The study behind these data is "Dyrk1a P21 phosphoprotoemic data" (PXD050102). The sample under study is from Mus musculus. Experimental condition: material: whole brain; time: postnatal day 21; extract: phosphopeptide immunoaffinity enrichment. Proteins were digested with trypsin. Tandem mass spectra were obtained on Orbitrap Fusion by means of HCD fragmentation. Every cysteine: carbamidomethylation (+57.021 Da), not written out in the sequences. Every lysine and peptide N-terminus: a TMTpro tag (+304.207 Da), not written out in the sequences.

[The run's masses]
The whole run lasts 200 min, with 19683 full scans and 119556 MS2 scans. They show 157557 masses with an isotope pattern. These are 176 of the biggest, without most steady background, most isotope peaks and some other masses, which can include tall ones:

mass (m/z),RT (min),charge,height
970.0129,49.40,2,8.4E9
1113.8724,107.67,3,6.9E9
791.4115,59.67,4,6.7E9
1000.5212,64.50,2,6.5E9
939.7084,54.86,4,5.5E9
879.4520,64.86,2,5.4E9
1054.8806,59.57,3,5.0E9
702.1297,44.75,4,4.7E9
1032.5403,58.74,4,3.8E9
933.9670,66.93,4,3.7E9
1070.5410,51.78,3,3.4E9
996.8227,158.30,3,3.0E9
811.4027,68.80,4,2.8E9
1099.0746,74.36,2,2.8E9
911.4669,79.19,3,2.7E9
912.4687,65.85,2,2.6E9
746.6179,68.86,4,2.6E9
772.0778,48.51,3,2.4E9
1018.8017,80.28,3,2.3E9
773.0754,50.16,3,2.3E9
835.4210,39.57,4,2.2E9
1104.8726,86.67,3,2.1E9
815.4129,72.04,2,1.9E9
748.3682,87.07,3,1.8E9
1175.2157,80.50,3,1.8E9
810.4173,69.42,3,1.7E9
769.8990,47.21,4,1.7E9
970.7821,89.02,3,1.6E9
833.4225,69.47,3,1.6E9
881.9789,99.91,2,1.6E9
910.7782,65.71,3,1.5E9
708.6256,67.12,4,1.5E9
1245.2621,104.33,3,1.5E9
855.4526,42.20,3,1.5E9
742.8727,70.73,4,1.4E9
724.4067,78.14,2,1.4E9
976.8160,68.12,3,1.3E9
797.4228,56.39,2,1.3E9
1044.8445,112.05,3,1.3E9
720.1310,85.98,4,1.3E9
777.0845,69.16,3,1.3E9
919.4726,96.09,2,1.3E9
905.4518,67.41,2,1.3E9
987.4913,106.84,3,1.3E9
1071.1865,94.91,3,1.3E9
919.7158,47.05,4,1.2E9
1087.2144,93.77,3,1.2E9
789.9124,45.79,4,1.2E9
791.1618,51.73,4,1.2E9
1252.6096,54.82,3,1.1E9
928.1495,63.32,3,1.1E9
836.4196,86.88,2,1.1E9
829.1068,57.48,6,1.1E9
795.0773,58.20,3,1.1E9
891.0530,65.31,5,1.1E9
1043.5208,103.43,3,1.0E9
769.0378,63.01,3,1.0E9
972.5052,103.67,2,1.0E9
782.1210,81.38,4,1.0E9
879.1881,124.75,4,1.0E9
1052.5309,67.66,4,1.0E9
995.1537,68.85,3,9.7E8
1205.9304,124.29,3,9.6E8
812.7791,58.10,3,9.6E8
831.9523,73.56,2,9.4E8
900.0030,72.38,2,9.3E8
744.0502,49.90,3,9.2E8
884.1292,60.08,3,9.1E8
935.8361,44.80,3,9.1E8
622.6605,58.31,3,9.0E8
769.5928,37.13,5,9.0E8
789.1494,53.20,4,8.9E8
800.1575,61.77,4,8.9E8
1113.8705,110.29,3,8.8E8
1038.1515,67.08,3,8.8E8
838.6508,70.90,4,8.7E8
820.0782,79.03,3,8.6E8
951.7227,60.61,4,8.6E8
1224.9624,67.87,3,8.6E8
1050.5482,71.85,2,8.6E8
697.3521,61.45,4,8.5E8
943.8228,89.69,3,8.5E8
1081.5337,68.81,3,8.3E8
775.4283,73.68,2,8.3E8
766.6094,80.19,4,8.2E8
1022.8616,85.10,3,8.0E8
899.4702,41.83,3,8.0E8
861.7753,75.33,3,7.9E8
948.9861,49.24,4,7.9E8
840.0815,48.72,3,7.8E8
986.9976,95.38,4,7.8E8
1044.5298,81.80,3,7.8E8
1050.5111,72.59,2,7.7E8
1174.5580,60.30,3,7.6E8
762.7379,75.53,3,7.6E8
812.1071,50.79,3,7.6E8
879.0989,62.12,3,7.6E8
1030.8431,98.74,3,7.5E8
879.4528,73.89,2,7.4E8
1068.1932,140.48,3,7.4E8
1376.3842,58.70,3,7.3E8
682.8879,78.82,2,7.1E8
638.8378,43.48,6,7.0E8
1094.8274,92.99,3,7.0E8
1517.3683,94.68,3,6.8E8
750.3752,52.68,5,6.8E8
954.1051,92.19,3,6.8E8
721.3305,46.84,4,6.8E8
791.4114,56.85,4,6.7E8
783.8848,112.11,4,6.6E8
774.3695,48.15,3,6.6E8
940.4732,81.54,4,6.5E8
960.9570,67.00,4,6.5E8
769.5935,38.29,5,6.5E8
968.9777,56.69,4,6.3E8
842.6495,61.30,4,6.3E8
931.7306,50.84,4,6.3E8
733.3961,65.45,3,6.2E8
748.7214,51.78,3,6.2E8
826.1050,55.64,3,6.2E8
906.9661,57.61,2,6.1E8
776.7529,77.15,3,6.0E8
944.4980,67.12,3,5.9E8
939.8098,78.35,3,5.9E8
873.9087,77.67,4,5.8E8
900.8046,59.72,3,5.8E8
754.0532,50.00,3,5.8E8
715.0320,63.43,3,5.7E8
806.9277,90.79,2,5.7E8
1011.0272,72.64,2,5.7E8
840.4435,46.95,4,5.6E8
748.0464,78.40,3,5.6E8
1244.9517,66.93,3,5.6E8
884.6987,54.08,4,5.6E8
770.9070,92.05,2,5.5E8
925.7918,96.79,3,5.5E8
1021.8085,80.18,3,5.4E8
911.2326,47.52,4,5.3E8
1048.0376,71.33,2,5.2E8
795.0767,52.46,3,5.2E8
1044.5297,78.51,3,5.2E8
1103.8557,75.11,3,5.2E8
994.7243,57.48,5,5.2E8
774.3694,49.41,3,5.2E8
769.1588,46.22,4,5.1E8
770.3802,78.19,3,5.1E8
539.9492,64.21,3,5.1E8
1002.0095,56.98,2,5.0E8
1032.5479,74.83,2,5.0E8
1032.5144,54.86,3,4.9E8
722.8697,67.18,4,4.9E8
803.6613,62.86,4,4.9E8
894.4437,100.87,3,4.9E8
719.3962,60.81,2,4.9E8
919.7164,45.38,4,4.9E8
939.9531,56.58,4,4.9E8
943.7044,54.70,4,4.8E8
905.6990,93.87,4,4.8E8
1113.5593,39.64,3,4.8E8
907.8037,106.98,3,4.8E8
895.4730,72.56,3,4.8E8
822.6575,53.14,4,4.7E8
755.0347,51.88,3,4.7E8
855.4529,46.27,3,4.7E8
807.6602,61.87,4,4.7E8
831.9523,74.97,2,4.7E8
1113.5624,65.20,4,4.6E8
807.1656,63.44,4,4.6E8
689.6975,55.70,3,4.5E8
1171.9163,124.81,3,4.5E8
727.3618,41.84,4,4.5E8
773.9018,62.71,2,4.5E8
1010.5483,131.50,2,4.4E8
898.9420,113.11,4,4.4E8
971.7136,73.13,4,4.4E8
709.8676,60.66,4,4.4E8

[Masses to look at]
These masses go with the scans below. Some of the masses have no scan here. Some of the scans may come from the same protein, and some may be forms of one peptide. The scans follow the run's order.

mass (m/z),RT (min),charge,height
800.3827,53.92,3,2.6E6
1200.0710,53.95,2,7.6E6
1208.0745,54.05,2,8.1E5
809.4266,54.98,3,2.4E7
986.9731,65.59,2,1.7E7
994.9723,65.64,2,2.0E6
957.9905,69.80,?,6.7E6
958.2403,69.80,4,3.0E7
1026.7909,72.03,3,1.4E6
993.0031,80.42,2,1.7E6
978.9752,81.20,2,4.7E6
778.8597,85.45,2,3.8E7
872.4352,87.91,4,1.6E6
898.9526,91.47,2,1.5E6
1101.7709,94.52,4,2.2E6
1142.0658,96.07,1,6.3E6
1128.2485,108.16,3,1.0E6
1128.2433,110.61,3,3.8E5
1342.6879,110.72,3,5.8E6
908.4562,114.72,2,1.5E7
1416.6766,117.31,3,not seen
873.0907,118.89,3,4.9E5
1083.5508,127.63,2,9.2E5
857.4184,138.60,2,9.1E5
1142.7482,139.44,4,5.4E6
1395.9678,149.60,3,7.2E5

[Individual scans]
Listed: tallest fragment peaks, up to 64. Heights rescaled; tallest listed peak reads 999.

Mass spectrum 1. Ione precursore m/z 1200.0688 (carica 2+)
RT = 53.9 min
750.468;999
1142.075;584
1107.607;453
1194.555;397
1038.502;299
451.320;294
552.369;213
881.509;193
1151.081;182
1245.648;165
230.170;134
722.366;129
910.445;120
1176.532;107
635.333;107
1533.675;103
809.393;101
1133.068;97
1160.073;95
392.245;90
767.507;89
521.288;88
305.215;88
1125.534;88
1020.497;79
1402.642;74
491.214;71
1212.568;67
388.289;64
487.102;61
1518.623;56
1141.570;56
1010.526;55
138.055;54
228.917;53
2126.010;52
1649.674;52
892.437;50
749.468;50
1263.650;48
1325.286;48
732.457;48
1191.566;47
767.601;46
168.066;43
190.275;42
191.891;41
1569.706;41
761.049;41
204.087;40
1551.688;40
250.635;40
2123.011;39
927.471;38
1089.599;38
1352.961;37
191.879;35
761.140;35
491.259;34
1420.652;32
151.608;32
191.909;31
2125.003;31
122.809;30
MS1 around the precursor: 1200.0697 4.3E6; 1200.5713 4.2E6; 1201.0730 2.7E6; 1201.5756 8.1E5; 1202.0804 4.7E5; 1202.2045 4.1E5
Top hit: SENSSTQSS[Phospho]PEMPTTK
Confidence in the match: 0.99
Marked peaks:
- 305.215: intact tag
- 392.245: b1
- 451.320: y1
- 521.288: b2
- 552.369: y2
- 635.333: b3
- 722.366: b4
- 732.457: y4-H2O
- 750.468: y4
- 809.393: b5
- 881.509: y5
- 892.437: b6-H2O
- 910.445: b6
- 1020.497: b7-H2O
- 1038.502: b7
- 1089.599: y7-H2O
- 1107.607: y7
- 1125.534: b8
- 1151.081: parent-H3PO4^2
- 1191.566: parent-NH3^2
- 1194.555: b9-H3PO4
- 1263.650: y9-H3PO4
- 1420.652: b11-H3PO4
- 1518.623: b11
- 1551.688: b12-H3PO4
- 1649.674: b12

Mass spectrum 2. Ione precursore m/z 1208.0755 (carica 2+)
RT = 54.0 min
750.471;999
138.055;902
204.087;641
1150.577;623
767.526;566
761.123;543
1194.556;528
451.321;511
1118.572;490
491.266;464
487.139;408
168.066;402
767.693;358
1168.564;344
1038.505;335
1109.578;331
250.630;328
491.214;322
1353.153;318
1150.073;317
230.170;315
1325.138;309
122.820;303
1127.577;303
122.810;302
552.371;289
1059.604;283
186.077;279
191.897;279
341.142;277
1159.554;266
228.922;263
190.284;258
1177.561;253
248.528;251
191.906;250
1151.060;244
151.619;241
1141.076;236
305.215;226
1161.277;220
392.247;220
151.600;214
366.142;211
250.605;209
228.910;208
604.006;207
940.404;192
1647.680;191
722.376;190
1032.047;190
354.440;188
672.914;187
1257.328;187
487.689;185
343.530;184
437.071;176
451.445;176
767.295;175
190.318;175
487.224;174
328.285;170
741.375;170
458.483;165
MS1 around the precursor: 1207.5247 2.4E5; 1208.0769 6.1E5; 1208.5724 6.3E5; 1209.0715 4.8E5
Compared with scan 1, the neutral mass is about 16.01 Da heavier. Recurring here: that scan's b1, b4, b7, y1, y2 and y4.
Top hit: SENSSTQSS[Phospho]PEM[Oxidation]PTTK
Confidence in the match: 0.65
Not ruled out: SENSSTQS[Phospho]SPEM[Oxidation]PTTK - 0.20; something else - 0.15
The site of the modification is ambiguous.
Marked peaks, assuming the first:
- 305.215: intact tag
- 392.247: b1
- 451.321: y1
- 552.371: y2
- 722.376: b4
- 750.471: y4
- 1038.505: b7
- 1059.604: y7-CH4SO
- 1194.556: b9-H3PO4

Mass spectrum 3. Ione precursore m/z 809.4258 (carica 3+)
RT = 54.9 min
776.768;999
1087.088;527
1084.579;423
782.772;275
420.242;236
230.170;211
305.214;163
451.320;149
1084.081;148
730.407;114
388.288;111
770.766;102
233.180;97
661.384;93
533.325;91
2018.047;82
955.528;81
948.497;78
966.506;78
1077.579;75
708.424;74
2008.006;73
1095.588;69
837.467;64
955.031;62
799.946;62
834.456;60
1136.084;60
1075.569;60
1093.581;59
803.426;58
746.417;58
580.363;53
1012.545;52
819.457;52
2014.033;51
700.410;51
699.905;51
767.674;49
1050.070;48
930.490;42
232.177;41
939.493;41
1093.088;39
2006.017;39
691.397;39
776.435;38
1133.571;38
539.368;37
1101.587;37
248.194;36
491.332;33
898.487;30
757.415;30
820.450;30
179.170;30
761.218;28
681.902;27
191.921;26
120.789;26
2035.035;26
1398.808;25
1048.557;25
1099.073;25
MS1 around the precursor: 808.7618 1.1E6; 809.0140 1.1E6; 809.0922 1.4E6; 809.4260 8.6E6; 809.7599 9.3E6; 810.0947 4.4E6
Top hit: DLQS[Phospho]AEKEEQEK
Confidence in the match: 0.99
Marked peaks:
- 305.214: intact tag
- 420.242: b1
- 451.320: y1
- 533.325: b2
- 580.363: y2
- 661.384: b3
- 681.902: b7-H3PO4^2
- 691.397: y3-NH3
- 699.905: y6^2
- 700.410: y6^2 isotope
- 708.424: y3
- 730.407: b4-H3PO4
- 746.417: b8-H3PO4^2
- 776.768: parent-H3PO4^3
- 799.946: y8^2
- 803.426: parent-H2O^3
- 819.457: y4-H2O
- 834.456: y9-H3PO4^2
- 837.467: y4
- 898.487: y10-H3PO4^2
- 930.490: b6-H3PO4
- 939.493: b11-H3PO4^2
- 948.497: y5-H2O
- 955.031: y11-H3PO4^2
- 955.528: y11-H3PO4^2 isotope
- 966.506: y5
- 1398.808: y6

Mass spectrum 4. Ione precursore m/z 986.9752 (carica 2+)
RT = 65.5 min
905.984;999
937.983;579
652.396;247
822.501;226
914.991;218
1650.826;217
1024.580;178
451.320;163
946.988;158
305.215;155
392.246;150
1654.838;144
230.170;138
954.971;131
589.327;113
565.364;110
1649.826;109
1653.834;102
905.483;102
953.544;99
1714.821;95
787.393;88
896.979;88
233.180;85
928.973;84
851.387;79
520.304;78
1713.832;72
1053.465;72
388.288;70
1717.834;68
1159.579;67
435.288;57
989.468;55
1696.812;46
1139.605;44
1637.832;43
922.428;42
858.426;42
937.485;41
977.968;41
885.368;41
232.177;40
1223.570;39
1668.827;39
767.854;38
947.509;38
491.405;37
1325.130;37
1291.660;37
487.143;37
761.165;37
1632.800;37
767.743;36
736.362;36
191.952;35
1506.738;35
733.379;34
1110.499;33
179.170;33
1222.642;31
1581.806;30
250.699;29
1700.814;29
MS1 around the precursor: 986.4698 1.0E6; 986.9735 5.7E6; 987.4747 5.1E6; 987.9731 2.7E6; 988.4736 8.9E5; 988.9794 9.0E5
Top hit: SQS[Phospho]M[Oxidation]DAMGLSNK
Confidence in the match: 0.99
Marked peaks:
- 305.215: intact tag
- 392.246: b1
- 451.320: y1
- 520.304: b2
- 565.364: y2
- 589.327: b3-H3PO4
- 652.396: y3
- 736.362: b4-H3PO4
- 822.501: y5
- 851.387: b5-H3PO4
- 885.368: b5-CH4SO
- 922.428: b6-H3PO4
- 937.983: parent-H3PO4^2
- 953.544: y6
- 954.971: parent-CH4SO^2
- 977.968: parent-H2O^2
- 1024.580: y7
- 1053.465: b7-H3PO4
- 1110.499: b8-H3PO4
- 1139.605: y8
- 1222.642: y9-CH4SO
- 1223.570: b9-H3PO4

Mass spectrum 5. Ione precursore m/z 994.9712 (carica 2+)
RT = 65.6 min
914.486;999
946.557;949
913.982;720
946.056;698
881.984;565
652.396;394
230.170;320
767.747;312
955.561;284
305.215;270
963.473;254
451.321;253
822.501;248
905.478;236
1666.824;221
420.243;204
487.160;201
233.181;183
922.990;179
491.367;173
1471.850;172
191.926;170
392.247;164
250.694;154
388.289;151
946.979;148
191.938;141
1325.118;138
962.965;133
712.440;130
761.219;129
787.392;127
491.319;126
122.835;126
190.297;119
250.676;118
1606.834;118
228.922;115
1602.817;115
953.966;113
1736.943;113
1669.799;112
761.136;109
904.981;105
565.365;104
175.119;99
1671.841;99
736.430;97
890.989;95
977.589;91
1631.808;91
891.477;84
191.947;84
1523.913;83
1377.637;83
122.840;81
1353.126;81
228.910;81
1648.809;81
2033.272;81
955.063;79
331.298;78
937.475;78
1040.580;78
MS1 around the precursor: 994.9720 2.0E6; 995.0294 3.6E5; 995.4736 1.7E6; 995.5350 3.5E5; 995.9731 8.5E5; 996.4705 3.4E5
Against scan 4, the neutral mass is about 15.99 Da heavier. The peaks in common include that scan's b1, y1, y2, y3 and y5. Moved by the same mass: that scan's y7 to 1040.580.
Top hit: SQS[Phospho]M[Oxidation]DAM[Oxidation]GLSNK
Confidence in the match: 0.90
Marked peaks:
- 305.215: intact tag
- 392.247: b1
- 451.321: y1
- 565.365: y2
- 652.396: y3
- 822.501: y5
- 1040.580: y7

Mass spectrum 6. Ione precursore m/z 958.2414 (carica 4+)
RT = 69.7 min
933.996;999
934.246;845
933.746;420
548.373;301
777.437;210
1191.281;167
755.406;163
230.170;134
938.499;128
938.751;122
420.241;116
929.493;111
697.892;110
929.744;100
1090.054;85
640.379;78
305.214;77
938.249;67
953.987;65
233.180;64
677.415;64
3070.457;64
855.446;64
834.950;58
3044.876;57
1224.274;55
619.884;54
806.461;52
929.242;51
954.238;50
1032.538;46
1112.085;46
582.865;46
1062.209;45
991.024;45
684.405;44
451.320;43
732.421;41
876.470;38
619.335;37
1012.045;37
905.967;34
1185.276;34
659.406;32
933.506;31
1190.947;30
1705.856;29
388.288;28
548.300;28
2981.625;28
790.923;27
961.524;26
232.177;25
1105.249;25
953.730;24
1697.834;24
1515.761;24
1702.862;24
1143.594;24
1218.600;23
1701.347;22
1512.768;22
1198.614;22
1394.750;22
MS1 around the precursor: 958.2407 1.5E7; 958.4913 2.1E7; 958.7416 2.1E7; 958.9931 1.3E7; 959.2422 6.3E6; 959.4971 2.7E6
Top hit: DQALKDDDAETGLT[Phospho]DGEEKEEPK
Confidence in the match: 0.99
Marked peaks:
- 305.214: intact tag
- 420.241: b1
- 451.320: y1
- 548.300: b2
- 548.373: y2
- 582.865: b5^2
- 619.335: b3
- 619.884: y5^2
- 640.379: b6^2
- 659.406: y3-H2O
- 677.415: y3
- 684.405: y6^2
- 697.892: b7^2
- 732.421: b4
- 755.406: b8^2
- 777.437: y8^2
- 790.923: b9^2
- 806.461: y4
- 834.950: y9^2
- 855.446: b10^2
- 876.470: y10-H3PO4^2
- 905.967: b11^2
- 933.746: parent-H3PO4^4
- 933.996: parent-H3PO4^4 isotope
- 934.246: parent-H3PO4^4 2nd isotope
- 953.730: parent-H2O^4
- 953.987: parent-NH3^4
- 954.238: parent-NH3^4 isotope
- 961.524: y12-H3PO4^2
- 991.024: b13^2
- 1012.045: y13-H3PO4^2
- 1032.538: b14-H3PO4^2
- 1090.054: b15-H3PO4^2
- 1112.085: y15-H3PO4^2
- 1705.856: y22^2

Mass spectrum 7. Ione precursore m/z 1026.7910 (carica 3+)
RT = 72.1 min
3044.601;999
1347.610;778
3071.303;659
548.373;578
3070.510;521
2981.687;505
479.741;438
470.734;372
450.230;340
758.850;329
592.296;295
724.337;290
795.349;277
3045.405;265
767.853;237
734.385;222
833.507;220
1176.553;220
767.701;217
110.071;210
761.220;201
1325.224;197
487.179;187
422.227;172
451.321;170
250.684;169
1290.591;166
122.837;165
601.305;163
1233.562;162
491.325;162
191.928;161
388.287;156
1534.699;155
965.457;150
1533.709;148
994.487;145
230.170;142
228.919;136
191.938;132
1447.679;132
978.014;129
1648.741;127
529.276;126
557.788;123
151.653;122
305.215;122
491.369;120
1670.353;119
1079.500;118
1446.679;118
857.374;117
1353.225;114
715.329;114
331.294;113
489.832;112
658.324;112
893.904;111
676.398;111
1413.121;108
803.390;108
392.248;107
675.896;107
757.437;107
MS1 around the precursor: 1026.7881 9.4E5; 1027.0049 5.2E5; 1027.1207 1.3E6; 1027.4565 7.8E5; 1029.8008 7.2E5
Top hit: SLS[Phospho]CHSVGSMDSVGGGPGGGLTEDSSTR
Confidence in the match: 0.65
Not ruled out: SLSCHS[Phospho]VGSMDSVGGGPGGGLTEDSSTR - 0.25; S[Phospho]LSCHSVGSMDSVGGGPGGGLTEDSSTR - 0.10
The site of the modification is ambiguous.
Marked peaks, assuming the first:
- 110.071: imm(H)
- 305.215: intact tag
- 392.248: b1
- 450.230: y4
- 479.741: b6-H3PO4^2
- 529.276: b7-H3PO4^2
- 557.788: b8-H3PO4^2
- 601.305: b9-H3PO4^2
- 715.329: y16-NH3^2
- 724.337: b11-H3PO4^2
- 734.385: b4-H3PO4
- 758.850: y17-NH3^2
- 767.853: b12-H3PO4^2
- 795.349: y7
- 857.374: b13-H2O^2
- 965.457: y9
- 1079.500: y11
- 1176.553: y12
- 1233.562: y13
- 1290.591: y14
- 1347.610: y15
- 1446.679: y16
- 1447.679: b11-H3PO4
- 1533.709: y17
- 1534.699: b12-H3PO4
- 1648.741: y18

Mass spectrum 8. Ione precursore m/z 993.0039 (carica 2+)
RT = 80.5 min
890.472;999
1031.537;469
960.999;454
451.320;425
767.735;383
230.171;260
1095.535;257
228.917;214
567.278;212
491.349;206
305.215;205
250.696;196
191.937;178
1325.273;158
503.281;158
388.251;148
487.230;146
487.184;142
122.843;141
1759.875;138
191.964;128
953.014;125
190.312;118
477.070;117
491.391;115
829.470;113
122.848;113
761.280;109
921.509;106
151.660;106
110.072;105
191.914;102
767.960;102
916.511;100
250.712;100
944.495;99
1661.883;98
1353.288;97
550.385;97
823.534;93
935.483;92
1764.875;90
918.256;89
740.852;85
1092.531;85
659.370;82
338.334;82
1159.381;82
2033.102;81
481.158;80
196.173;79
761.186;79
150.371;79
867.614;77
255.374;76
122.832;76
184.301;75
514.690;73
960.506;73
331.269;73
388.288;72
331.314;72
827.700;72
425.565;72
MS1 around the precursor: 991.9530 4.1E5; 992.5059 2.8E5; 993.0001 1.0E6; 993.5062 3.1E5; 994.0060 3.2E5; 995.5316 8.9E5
Top hit: M[Oxidation]DVGGLSDPY[Phospho]VK
Confidence in the match: 0.90
Marked peaks:
- 305.215: intact tag
- 451.320: y1
- 503.281: b2-CH4SO
- 550.385: y2
- 567.278: b2
- 659.370: b4-CH4SO
- 829.470: b6-CH4SO
- 890.472: y4
- 916.511: b7-CH4SO
- 960.999: parent-CH4SO^2
- 1031.537: b8-CH4SO
- 1092.531: y6
- 1095.535: b8

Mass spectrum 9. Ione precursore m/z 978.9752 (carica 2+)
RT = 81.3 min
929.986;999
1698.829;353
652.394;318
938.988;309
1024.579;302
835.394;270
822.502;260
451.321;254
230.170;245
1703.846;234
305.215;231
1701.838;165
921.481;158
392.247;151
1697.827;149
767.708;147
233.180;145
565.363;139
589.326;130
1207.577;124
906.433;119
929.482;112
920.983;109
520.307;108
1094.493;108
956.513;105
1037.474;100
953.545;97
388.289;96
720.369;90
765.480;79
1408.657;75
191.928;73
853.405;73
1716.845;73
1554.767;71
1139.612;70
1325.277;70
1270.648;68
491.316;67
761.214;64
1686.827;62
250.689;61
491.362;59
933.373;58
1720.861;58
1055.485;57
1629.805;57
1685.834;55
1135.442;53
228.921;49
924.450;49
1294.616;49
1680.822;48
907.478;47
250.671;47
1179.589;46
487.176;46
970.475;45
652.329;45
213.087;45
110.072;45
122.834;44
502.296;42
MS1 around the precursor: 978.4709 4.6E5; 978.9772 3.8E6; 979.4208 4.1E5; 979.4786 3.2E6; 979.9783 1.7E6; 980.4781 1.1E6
Compared with scan 4, this peptide measures about 16.00 Da lighter. Shared peaks include that scan's b2, y1, y2, y3, y5, y6, y7 and y8.
Top hit: SQS[Phospho]MDAMGLSNK
Confidence in the match: 0.99
Marked peaks:
- 305.215: intact tag
- 392.247: b1
- 451.321: y1
- 502.296: b2-H2O
- 520.307: b2
- 565.363: y2
- 589.326: b3-H3PO4
- 652.394: y3
- 720.369: b4-H3PO4
- 765.480: y4
- 822.502: y5
- 835.394: b5-H3PO4
- 906.433: b6-H3PO4
- 929.986: parent-H3PO4^2
- 933.373: b5
- 953.545: y6
- 1024.579: y7
- 1037.474: b7-H3PO4
- 1094.493: b8-H3PO4
- 1135.442: b7
- 1139.612: y8
- 1207.577: b9-H3PO4
- 1270.648: y9
- 1294.616: b10-H3PO4
- 1408.657: b11-H3PO4

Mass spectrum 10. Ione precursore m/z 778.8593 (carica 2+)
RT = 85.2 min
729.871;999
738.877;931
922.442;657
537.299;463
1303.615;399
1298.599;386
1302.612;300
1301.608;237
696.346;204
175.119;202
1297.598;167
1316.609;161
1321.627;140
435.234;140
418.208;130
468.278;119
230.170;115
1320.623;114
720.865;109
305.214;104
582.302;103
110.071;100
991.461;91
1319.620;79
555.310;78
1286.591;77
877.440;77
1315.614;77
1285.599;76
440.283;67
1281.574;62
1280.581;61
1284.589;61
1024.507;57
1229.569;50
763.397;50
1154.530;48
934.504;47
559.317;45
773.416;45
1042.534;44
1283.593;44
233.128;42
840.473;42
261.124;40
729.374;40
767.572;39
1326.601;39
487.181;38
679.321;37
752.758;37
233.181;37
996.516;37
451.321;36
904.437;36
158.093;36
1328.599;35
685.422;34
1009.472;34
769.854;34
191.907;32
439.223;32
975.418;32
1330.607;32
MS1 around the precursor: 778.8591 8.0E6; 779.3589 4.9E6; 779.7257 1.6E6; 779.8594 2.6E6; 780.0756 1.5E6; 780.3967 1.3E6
Top hit: YS[Phospho]PENFPYR
Confidence in the match: 0.99
Marked peaks:
- 158.093: y1-NH3
- 175.119: y1
- 233.128: internal-PY-CO
- 261.124: internal-PY
- 305.214: intact tag
- 418.208: y3-NH3
- 435.234: y3
- 440.283: a1
- 468.278: b1
- 537.299: b2-H3PO4
- 582.302: y4
- 679.321: y5-NH3
- 696.346: y5
- 729.871: parent-H3PO4^2
- 763.397: b4-H3PO4
- 769.854: parent-H2O^2
- 877.440: b5-H3PO4
- 904.437: y7-H2O
- 922.442: y7
- 975.418: b5
- 991.461: y8-H3PO4
- 1024.507: b6-H3PO4

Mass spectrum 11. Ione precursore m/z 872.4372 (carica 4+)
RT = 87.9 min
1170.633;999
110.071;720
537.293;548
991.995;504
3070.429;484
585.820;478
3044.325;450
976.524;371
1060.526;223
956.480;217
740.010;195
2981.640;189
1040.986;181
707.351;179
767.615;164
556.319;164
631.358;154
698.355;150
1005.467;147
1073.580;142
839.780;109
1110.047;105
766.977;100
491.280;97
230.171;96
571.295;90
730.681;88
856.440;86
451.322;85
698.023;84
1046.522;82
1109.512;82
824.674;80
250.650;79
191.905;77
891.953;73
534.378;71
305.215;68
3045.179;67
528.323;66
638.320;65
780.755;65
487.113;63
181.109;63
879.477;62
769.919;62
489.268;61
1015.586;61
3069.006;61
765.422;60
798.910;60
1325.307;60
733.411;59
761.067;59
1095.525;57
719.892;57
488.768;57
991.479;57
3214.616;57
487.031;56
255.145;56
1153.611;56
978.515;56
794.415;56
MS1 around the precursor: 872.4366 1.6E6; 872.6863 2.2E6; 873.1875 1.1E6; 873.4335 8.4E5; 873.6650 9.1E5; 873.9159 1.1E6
Top hit: T[Phospho]EESASDKGSEAEAHVPPPFTPYVPR
Confidence in the match: 0.60
Not ruled out: TEES[Phospho]ASDKGSEAEAHVPPPFTPYVPR - 0.20; TEESAS[Phospho]DKGSEAEAHVPPPFTPYVPR - 0.05
The site of the modification is ambiguous.
Marked peaks, assuming the first:
- 110.071: imm(H)
- 255.145: y2-NH3
- 305.215: intact tag
- 488.768: y8^2
- 489.268: y8^2 isotope
- 537.293: y9^2
- 585.820: y10^2
- 631.358: y5
- 719.892: b8-H3PO4^2
- 740.010: b15^3
- 856.440: b11-H3PO4^2
- 879.477: y7
- 891.953: b12-H3PO4^2
- 956.480: b13-H3PO4^2
- 976.524: y8
- 991.995: b14-H3PO4^2
- 1005.467: b13^2
- 1040.986: b14^2
- 1060.526: b15-H3PO4^2
- 1073.580: y9
- 1109.512: b15^2
- 1153.611: y10-NH3
- 1170.633: y10
- 3214.616: b25-H3PO4

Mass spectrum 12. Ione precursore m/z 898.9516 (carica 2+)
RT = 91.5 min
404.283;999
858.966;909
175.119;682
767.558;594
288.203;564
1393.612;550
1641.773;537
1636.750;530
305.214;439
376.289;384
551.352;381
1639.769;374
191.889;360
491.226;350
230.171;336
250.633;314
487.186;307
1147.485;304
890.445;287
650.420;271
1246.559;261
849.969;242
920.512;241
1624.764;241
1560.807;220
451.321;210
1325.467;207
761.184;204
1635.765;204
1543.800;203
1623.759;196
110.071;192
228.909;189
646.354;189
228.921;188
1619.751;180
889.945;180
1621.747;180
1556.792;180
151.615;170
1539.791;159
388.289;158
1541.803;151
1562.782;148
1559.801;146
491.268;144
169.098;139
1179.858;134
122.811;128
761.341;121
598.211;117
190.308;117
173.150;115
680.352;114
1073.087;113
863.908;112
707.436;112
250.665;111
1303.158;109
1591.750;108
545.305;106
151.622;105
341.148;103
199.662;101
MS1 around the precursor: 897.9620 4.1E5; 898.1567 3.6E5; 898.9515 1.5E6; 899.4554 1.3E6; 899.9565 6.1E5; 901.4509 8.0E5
Top hit: VFVGY[Phospho]NSTGAELR
Confidence in the match: 0.95
Marked peaks:
- 175.119: y1
- 288.203: y2
- 305.214: intact tag
- 376.289: a1
- 404.283: b1
- 545.305: y5
- 551.352: b2
- 646.354: y6
- 650.420: b3
- 707.436: b4
- 849.969: parent-H3PO4^2
- 889.945: parent-H2O^2
- 890.445: parent-NH3^2
- 1147.485: y10
- 1246.559: y11
- 1393.612: y12

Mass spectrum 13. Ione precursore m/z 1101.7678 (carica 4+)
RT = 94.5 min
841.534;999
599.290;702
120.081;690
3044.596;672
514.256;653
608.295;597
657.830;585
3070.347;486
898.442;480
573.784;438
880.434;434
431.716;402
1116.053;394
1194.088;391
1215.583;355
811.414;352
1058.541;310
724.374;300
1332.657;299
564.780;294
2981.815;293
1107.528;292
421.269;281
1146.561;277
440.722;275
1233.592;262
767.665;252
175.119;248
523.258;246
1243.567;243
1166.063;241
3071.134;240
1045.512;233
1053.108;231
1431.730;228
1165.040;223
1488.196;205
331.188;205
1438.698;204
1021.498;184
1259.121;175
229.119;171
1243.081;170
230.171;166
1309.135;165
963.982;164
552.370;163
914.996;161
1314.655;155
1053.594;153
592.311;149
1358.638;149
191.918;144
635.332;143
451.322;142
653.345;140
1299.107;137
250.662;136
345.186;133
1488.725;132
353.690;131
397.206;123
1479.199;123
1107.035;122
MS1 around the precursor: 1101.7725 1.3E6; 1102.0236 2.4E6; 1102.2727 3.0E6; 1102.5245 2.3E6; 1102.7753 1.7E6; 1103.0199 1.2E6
Top hit: SSSSASSFTSVVEETEGVDGDDTGLESVSSSGT[Phospho]PHKR
Confidence in the match: 0.25
Not ruled out: SSSSASSFTSVVEETEGVDGDDTGLES[Phospho]VSSSGTPHKR - 0.20; SSSSASSFTSVVEETEGVDGDDTGLESVS[Phospho]SSGTPHKR - 0.15; SSSSASSFTSVVEETEGVDGDDTGLESVSS[Phospho]SGTPHKR - 0.15; something else - 0.25
The site of the modification is ambiguous.
Marked peaks, assuming the first:
- 120.081: imm(F)
- 175.119: y1
- 229.119: internal-VE
- 421.269: y4^2
- 635.332: b4-H2O
- 653.345: b4
- 724.374: b5
- 811.414: b6
- 841.534: y4
- 880.434: b7-H2O
- 898.442: b7
- 914.996: y15-H3PO4^2
- 963.982: y15^2
- 1021.498: y16^2
- 1045.512: b8
- 1058.541: y18-H3PO4^2
- 1107.528: y18^2
- 1116.053: y19-H3PO4^2
- 1146.561: b9
- 1165.040: y19^2
- 1194.088: y21-H3PO4^2
- 1215.583: b10-H2O
- 1233.592: b10
- 1243.081: y21^2
- 1309.135: y23-H3PO4^2
- 1314.655: b11-H2O
- 1332.657: b11
- 1431.730: b12

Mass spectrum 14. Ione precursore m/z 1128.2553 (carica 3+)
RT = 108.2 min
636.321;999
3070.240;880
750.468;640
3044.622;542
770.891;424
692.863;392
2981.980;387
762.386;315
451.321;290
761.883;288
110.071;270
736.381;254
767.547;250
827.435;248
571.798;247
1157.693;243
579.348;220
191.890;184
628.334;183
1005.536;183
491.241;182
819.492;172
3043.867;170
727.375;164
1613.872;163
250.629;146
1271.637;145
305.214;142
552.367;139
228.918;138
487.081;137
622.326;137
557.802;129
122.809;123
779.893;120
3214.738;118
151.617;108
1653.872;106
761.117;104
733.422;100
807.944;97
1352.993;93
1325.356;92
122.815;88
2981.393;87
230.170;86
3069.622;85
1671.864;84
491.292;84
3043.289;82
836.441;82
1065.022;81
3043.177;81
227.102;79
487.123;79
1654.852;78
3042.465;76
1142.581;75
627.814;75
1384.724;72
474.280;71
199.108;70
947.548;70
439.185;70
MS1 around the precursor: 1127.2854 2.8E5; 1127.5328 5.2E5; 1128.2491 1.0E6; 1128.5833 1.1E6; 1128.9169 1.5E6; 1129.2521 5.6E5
Top hit: WIEGTNHEISSLPETEPLQS[Phospho]PTTK
Confidence in the match: 0.98
Marked peaks:
- 110.071: imm(H)
- 199.108: internal-PT
- 227.102: internal-PE
- 305.214: intact tag
- 451.321: y1
- 474.280: y6-H3PO4^2
- 491.292: b1
- 552.367: y2
- 571.798: b7^2
- 579.348: y8-H3PO4^2
- 627.814: b8-NH3^2
- 628.334: y8^2
- 636.321: b8^2
- 692.863: b9^2
- 727.375: b10-H2O^2
- 733.422: b3
- 736.381: b10^2
- 750.468: y4
- 770.891: b11-H2O^2
- 779.893: b11^2
- 819.492: y5-H3PO4
- 827.435: b12-H2O^2
- 836.441: b12^2
- 947.548: y6-H3PO4
- 1005.536: b6
- 1142.581: b7
- 1157.693: y8-H3PO4
- 1271.637: b8
- 1384.724: b9
- 1613.872: y12-H3PO4
- 1653.872: b12-H2O
- 1654.852: b12-NH3
- 1671.864: b12

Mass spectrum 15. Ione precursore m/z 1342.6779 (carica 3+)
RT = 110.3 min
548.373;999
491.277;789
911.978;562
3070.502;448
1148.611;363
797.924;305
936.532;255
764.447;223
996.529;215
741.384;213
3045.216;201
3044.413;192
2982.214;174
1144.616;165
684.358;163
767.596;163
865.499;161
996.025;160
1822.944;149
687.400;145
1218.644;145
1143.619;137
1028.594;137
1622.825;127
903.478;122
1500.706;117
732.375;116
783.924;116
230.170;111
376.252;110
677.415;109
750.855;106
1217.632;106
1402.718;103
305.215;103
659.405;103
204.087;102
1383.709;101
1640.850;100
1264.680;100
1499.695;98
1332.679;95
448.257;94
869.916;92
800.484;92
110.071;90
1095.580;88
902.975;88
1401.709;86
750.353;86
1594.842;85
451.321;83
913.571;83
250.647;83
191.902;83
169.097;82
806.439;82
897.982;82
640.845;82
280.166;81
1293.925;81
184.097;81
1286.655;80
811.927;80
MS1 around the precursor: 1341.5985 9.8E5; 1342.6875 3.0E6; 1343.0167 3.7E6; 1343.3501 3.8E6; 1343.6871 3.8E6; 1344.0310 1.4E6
Top hit: not identified

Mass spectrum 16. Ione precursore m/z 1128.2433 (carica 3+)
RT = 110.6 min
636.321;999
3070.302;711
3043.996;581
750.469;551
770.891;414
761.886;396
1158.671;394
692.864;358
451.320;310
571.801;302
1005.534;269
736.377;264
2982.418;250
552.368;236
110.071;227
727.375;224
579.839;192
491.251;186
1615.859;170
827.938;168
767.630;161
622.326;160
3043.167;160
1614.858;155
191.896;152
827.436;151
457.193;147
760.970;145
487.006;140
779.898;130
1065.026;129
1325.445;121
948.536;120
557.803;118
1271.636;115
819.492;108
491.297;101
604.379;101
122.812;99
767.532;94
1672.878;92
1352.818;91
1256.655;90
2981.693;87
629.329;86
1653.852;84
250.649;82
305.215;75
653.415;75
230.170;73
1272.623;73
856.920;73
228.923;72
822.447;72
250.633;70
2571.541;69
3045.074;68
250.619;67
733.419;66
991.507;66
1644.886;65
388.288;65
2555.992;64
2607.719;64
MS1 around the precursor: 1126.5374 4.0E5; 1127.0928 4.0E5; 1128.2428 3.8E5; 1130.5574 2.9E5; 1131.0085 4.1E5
The same precursor as scan 14, but 2 min later. A modification may sit on another residue here, which would move the fragments between the two sites. Shared peaks include scan 14's b7^2, b8, b8^2, b9^2, b10^2, y1, y2 and y4.
Top hit: WIEGTNHEISS[Phospho]LPETEPLQSPTTK
Confidence in the match: 0.55
Not ruled out: WIEGTNHEIS[Phospho]SLPETEPLQSPTTK - 0.45
The site of the modification is ambiguous.
Marked peaks, assuming the first:
- 110.071: imm(H)
- 305.215: intact tag
- 451.320: y1
- 457.193: internal-PETE
- 491.297: b1
- 552.368: y2
- 571.801: b7^2
- 579.839: y8-NH3^2
- 604.379: b2
- 636.321: b8^2
- 653.415: y3
- 692.864: b9^2
- 727.375: b10-H2O^2
- 733.419: b3
- 736.377: b10^2
- 750.469: y4
- 770.891: b11-H3PO4^2
- 819.492: y5-H2O
- 827.436: b12-H3PO4^2
- 827.938: b12-H3PO4^2 isotope
- 948.536: y6-NH3
- 1005.534: b6
- 1158.671: y8-NH3
- 1271.636: b8
- 1614.858: y12-NH3
- 1615.859: y12-NH3 isotope
- 1653.852: b12-H3PO4

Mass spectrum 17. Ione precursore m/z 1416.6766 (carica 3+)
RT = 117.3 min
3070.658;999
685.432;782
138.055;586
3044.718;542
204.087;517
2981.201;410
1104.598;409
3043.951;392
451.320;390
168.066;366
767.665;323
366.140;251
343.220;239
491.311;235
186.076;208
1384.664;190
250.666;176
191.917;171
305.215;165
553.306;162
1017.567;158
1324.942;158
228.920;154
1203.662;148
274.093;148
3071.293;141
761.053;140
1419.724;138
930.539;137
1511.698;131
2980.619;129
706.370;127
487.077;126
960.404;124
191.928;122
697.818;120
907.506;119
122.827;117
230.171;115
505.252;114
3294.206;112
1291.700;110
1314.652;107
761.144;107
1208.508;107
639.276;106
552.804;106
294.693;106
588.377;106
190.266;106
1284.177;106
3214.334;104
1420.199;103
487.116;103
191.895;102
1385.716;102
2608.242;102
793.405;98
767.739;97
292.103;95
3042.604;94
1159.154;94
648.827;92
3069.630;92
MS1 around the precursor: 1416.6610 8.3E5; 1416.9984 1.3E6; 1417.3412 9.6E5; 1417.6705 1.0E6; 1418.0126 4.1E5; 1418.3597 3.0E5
Top hit: SSSS[Phospho]ASSFTSVVEETEGVDGDDTGLESVSSSGTPHK
Confidence in the match: 0.25
Not ruled out: S[Phospho]SSSASSFTSVVEETEGVDGDDTGLESVSSSGTPHK - 0.20; SSS[Phospho]SASSFTSVVEETEGVDGDDTGLESVSSSGTPHK - 0.15; SS[Phospho]SSASSFTSVVEETEGVDGDDTGLESVSSSGTPHK - 0.15; something else - 0.25
The site of the modification is ambiguous.
Marked peaks, assuming the first:
- 294.693: y2^2
- 305.215: intact tag
- 343.220: y3^2
- 451.320: y1
- 552.804: y8^2
- 588.377: y2
- 685.432: y3
- 706.370: b5-H3PO4
- 793.405: b6-H3PO4
- 930.539: y6
- 960.404: b7-H2O
- 1017.567: y7
- 1104.598: y8
- 1203.662: y9
- 1208.508: b9-H2O
- 1314.652: b11-H3PO4
- 1511.698: b12
- 2608.242: y23

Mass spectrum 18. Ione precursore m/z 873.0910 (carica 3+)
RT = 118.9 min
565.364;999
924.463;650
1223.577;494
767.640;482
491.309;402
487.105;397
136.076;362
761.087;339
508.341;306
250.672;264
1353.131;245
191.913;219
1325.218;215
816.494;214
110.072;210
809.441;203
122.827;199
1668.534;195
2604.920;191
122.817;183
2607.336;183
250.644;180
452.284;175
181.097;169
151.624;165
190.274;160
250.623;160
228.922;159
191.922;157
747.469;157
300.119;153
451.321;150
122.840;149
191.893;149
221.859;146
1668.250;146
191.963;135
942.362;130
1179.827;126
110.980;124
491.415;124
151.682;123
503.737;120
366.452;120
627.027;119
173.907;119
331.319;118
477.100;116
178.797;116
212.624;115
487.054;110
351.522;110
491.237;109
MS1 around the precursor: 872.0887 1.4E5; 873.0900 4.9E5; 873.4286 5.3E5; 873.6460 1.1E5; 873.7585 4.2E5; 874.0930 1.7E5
Top hit: FLEDDPSDPTYTSS[Phospho]LGGK
Confidence in the match: 0.70
Not ruled out: FLEDDPSDPTYTS[Phospho]SLGGK - 0.10; something else - 0.20
The site of the modification is ambiguous.
Marked peaks, assuming the first:
- 136.076: imm(Y)
- 300.119: internal-DPS
- 451.321: y1
- 452.284: b1
- 491.309: y2-NH3
- 508.341: y2
- 565.364: b2
- 747.469: y5-H3PO4
- 809.441: b4
- 924.463: b5
- 1223.577: b8

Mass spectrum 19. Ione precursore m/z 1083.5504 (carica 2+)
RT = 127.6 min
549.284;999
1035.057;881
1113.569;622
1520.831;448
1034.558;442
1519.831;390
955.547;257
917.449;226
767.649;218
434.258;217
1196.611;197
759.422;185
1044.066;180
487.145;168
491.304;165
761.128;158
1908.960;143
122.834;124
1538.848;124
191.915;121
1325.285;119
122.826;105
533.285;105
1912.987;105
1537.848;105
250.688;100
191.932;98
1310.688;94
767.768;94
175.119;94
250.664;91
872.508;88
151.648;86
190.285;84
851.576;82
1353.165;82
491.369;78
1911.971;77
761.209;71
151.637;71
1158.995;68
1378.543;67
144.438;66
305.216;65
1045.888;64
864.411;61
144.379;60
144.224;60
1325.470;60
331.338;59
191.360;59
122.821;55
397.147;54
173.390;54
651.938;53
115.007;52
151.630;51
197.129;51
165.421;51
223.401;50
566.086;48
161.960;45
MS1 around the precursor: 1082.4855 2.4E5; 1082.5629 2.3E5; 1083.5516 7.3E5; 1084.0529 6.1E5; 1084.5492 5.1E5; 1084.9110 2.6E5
Top hit: EDPLLT[Phospho]PVPASENPFR
Confidence in the match: 0.99
Marked peaks:
- 175.119: y1
- 197.129: internal-PV
- 305.216: intact tag
- 434.258: b1
- 533.285: y4
- 549.284: b2
- 759.422: b4
- 872.508: b5
- 917.449: y8
- 955.547: b6-H3PO4
- 1034.558: parent-H3PO4^2
- 1035.057: parent-H3PO4^2 isotope
- 1113.569: y10
- 1196.611: y11-H3PO4
- 1519.831: y14-H3PO4
- 1520.831: y14-H3PO4 isotope

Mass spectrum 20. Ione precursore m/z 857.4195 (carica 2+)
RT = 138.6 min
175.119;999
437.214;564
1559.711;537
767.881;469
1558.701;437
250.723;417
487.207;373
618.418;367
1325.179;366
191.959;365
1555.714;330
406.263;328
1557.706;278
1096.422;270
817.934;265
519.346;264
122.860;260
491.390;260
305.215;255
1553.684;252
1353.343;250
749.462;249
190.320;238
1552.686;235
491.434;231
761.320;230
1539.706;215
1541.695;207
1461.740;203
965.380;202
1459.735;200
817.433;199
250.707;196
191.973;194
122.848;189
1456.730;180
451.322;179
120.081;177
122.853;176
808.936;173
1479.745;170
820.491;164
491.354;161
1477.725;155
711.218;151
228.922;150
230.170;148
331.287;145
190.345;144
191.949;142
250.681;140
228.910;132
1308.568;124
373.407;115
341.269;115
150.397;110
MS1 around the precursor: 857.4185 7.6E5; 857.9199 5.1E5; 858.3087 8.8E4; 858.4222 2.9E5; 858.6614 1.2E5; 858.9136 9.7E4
Top hit: TLVMAVY[Phospho]DFDR
Confidence in the match: 0.99
Marked peaks:
- 120.081: imm(F)
- 175.119: y1
- 305.215: intact tag
- 406.263: b1
- 437.214: y3
- 491.354: a2
- 519.346: b2
- 618.418: b3
- 749.462: b4
- 820.491: b5
- 965.380: y7
- 1096.422: y8
- 1308.568: y10
- 1539.706: b10

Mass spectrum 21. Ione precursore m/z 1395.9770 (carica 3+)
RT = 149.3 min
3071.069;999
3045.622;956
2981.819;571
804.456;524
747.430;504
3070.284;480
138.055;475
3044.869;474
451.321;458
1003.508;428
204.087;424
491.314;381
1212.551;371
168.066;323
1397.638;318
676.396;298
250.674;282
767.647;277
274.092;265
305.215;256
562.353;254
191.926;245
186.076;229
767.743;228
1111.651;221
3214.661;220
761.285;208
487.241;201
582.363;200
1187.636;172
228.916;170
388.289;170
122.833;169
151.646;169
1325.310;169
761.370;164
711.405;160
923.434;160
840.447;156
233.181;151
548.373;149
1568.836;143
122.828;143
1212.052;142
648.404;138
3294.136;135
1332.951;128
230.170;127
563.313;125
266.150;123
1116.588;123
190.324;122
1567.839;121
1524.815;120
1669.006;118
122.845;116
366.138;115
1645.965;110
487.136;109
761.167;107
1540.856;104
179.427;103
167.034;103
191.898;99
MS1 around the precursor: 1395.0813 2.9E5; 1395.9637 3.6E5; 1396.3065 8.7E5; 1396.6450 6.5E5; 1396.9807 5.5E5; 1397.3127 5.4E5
Top hit: SGGGLAGPPLGSGGPTPPAAADSDS[Phospho]EDS[Phospho]EAIYEEMK
Confidence in the match: 0.25
Not ruled out: SGGGLAGPPLGSGGPTPPAAADS[Phospho]DSEDS[Phospho]EAIYEEMK - 0.25; SGGGLAGPPLGSGGPTPPAAADS[Phospho]DS[Phospho]EDSEAIYEEMK - 0.15; something else - 0.35
The site of the modification is ambiguous.
Marked peaks, assuming the first:
- 266.150: internal-PPA
- 305.215: intact tag
- 451.321: y1
- 563.313: b4
- 582.363: y2
- 648.404: a5
- 676.396: b5
- 711.405: y3
- 747.430: b6
- 804.456: b7
- 840.447: y4
- 1003.508: y5
- 1111.651: b10
- 1116.588: y6
- 1187.636: y7
- 1567.839: b16
- 1568.836: b16 isotope
- 3070.284: b30

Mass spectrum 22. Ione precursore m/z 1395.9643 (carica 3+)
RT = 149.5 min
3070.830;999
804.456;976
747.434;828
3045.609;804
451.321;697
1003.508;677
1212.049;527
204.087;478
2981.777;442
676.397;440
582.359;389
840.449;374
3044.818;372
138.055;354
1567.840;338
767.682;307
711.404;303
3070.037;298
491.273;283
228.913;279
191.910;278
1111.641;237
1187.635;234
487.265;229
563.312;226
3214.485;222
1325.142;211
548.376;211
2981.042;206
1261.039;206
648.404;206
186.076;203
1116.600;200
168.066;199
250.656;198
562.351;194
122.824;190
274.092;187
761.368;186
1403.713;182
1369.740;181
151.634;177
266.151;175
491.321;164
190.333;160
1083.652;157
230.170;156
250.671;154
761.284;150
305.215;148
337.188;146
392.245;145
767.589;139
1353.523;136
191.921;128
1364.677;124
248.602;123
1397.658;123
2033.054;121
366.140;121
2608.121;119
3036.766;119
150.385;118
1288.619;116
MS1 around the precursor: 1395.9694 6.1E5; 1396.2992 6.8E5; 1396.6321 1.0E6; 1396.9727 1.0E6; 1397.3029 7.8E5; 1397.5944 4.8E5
Top hit: SGGGLAGPPLGSGGPTPPAAADS[Phospho]DS[Phospho]EDSEAIYEEMK
Confidence in the match: 0.75
Not ruled out: something else - 0.25
Marked peaks:
- 266.151: internal-PPA
- 305.215: intact tag
- 337.188: internal-PPAA
- 392.245: b1
- 451.321: y1
- 563.312: b4
- 582.359: y2
- 648.404: a5
- 676.397: b5
- 711.404: y3
- 747.434: b6
- 804.456: b7
- 840.449: y4
- 1003.508: y5
- 1083.652: a10
- 1111.641: b10
- 1116.600: y6
- 1187.635: y7
- 1261.039: y20-H3PO4^2
- 1369.740: b14
- 1403.713: y9
- 1567.840: b16

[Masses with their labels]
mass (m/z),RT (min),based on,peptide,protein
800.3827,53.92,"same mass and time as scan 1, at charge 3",SENSSTQSS[Phospho]PEMPTTK,Rap1gap
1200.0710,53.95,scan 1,SENSSTQSS[Phospho]PEMPTTK,Rap1gap
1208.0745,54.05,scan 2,SENSSTQSS[Phospho]PEM[Oxidation]PTTK (site uncertain),Rap1gap
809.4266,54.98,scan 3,DLQS[Phospho]AEKEEQEK,Syt1
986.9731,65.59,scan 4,SQS[Phospho]M[Oxidation]DAMGLSNK,Rap1gap
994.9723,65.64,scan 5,SQS[Phospho]M[Oxidation]DAM[Oxidation]GLSNK,Rap1gap
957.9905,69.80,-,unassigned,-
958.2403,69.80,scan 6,DQALKDDDAETGLT[Phospho]DGEEKEEPK,Syt1
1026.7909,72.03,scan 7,SLS[Phospho]CHSVGSMDSVGGGPGGGLTEDSSTR (site uncertain),Nyap1
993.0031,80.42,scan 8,M[Oxidation]DVGGLSDPY[Phospho]VK,Syt1 (or a close relative)
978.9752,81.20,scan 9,SQS[Phospho]MDAMGLSNK,Rap1gap
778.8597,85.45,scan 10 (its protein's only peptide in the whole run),YS[Phospho]PENFPYR,Tbcel (rests on one peptide)
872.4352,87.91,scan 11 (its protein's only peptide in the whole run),T[Phospho]EESASDKGSEAEAHVPPPFTPYVPR (site uncertain),Tmem63a (rests on one peptide)
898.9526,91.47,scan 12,VFVGY[Phospho]NSTGAELR,Syt1
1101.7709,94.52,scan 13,SSSSASSFTSVVEETEGVDGDDTGLESVSSSGT[Phospho]PHKR (only a guess),"Rap1gap, if the peptide is right"
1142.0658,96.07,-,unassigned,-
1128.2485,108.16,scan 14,WIEGTNHEISSLPETEPLQS[Phospho]PTTK,Rap1gap
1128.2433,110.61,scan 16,WIEGTNHEISS[Phospho]LPETEPLQSPTTK (site uncertain),Rap1gap
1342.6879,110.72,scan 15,unassigned,-
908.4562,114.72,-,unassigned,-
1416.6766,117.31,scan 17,SSSS[Phospho]ASSFTSVVEETEGVDGDDTGLESVSSSGTPHK (only a guess),"Rap1gap, if the peptide is right"
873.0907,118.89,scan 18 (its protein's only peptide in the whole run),FLEDDPSDPTYTSS[Phospho]LGGK (uncertain),"Ephb3, if the peptide is right (rests on one peptide)"
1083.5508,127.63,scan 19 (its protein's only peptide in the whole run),EDPLLT[Phospho]PVPASENPFR,Gng2 (rests on one peptide)
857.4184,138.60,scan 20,TLVMAVY[Phospho]DFDR,Syt1
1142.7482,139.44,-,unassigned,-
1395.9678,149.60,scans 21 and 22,SGGGLAGPPLGSGGPTPPAAADS[Phospho]DS[Phospho]EDSEAIYEEMK (uncertain),"Nyap1, if the peptide is right"

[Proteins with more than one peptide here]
- Scans 1, 2, 4, 5, 9, 14 and 16: 3 peptides of Rap1 GTPase-activating protein 1 (Rap1gap, A2ALS5). These scans cover residues 55-78, 439-450 and 534-549 of its 663 residues. Scans 13 and 17 may belong here too.
- Scans 3, 6, 8, 12 and 20: 5 peptides of Synaptotagmin-1 (Syt1, P46096). These scans cover residues 115-137, 223-233, 261-272, 302-313 and 376-388 of its 421 residues. 1 of the peptides could also come from a close relative.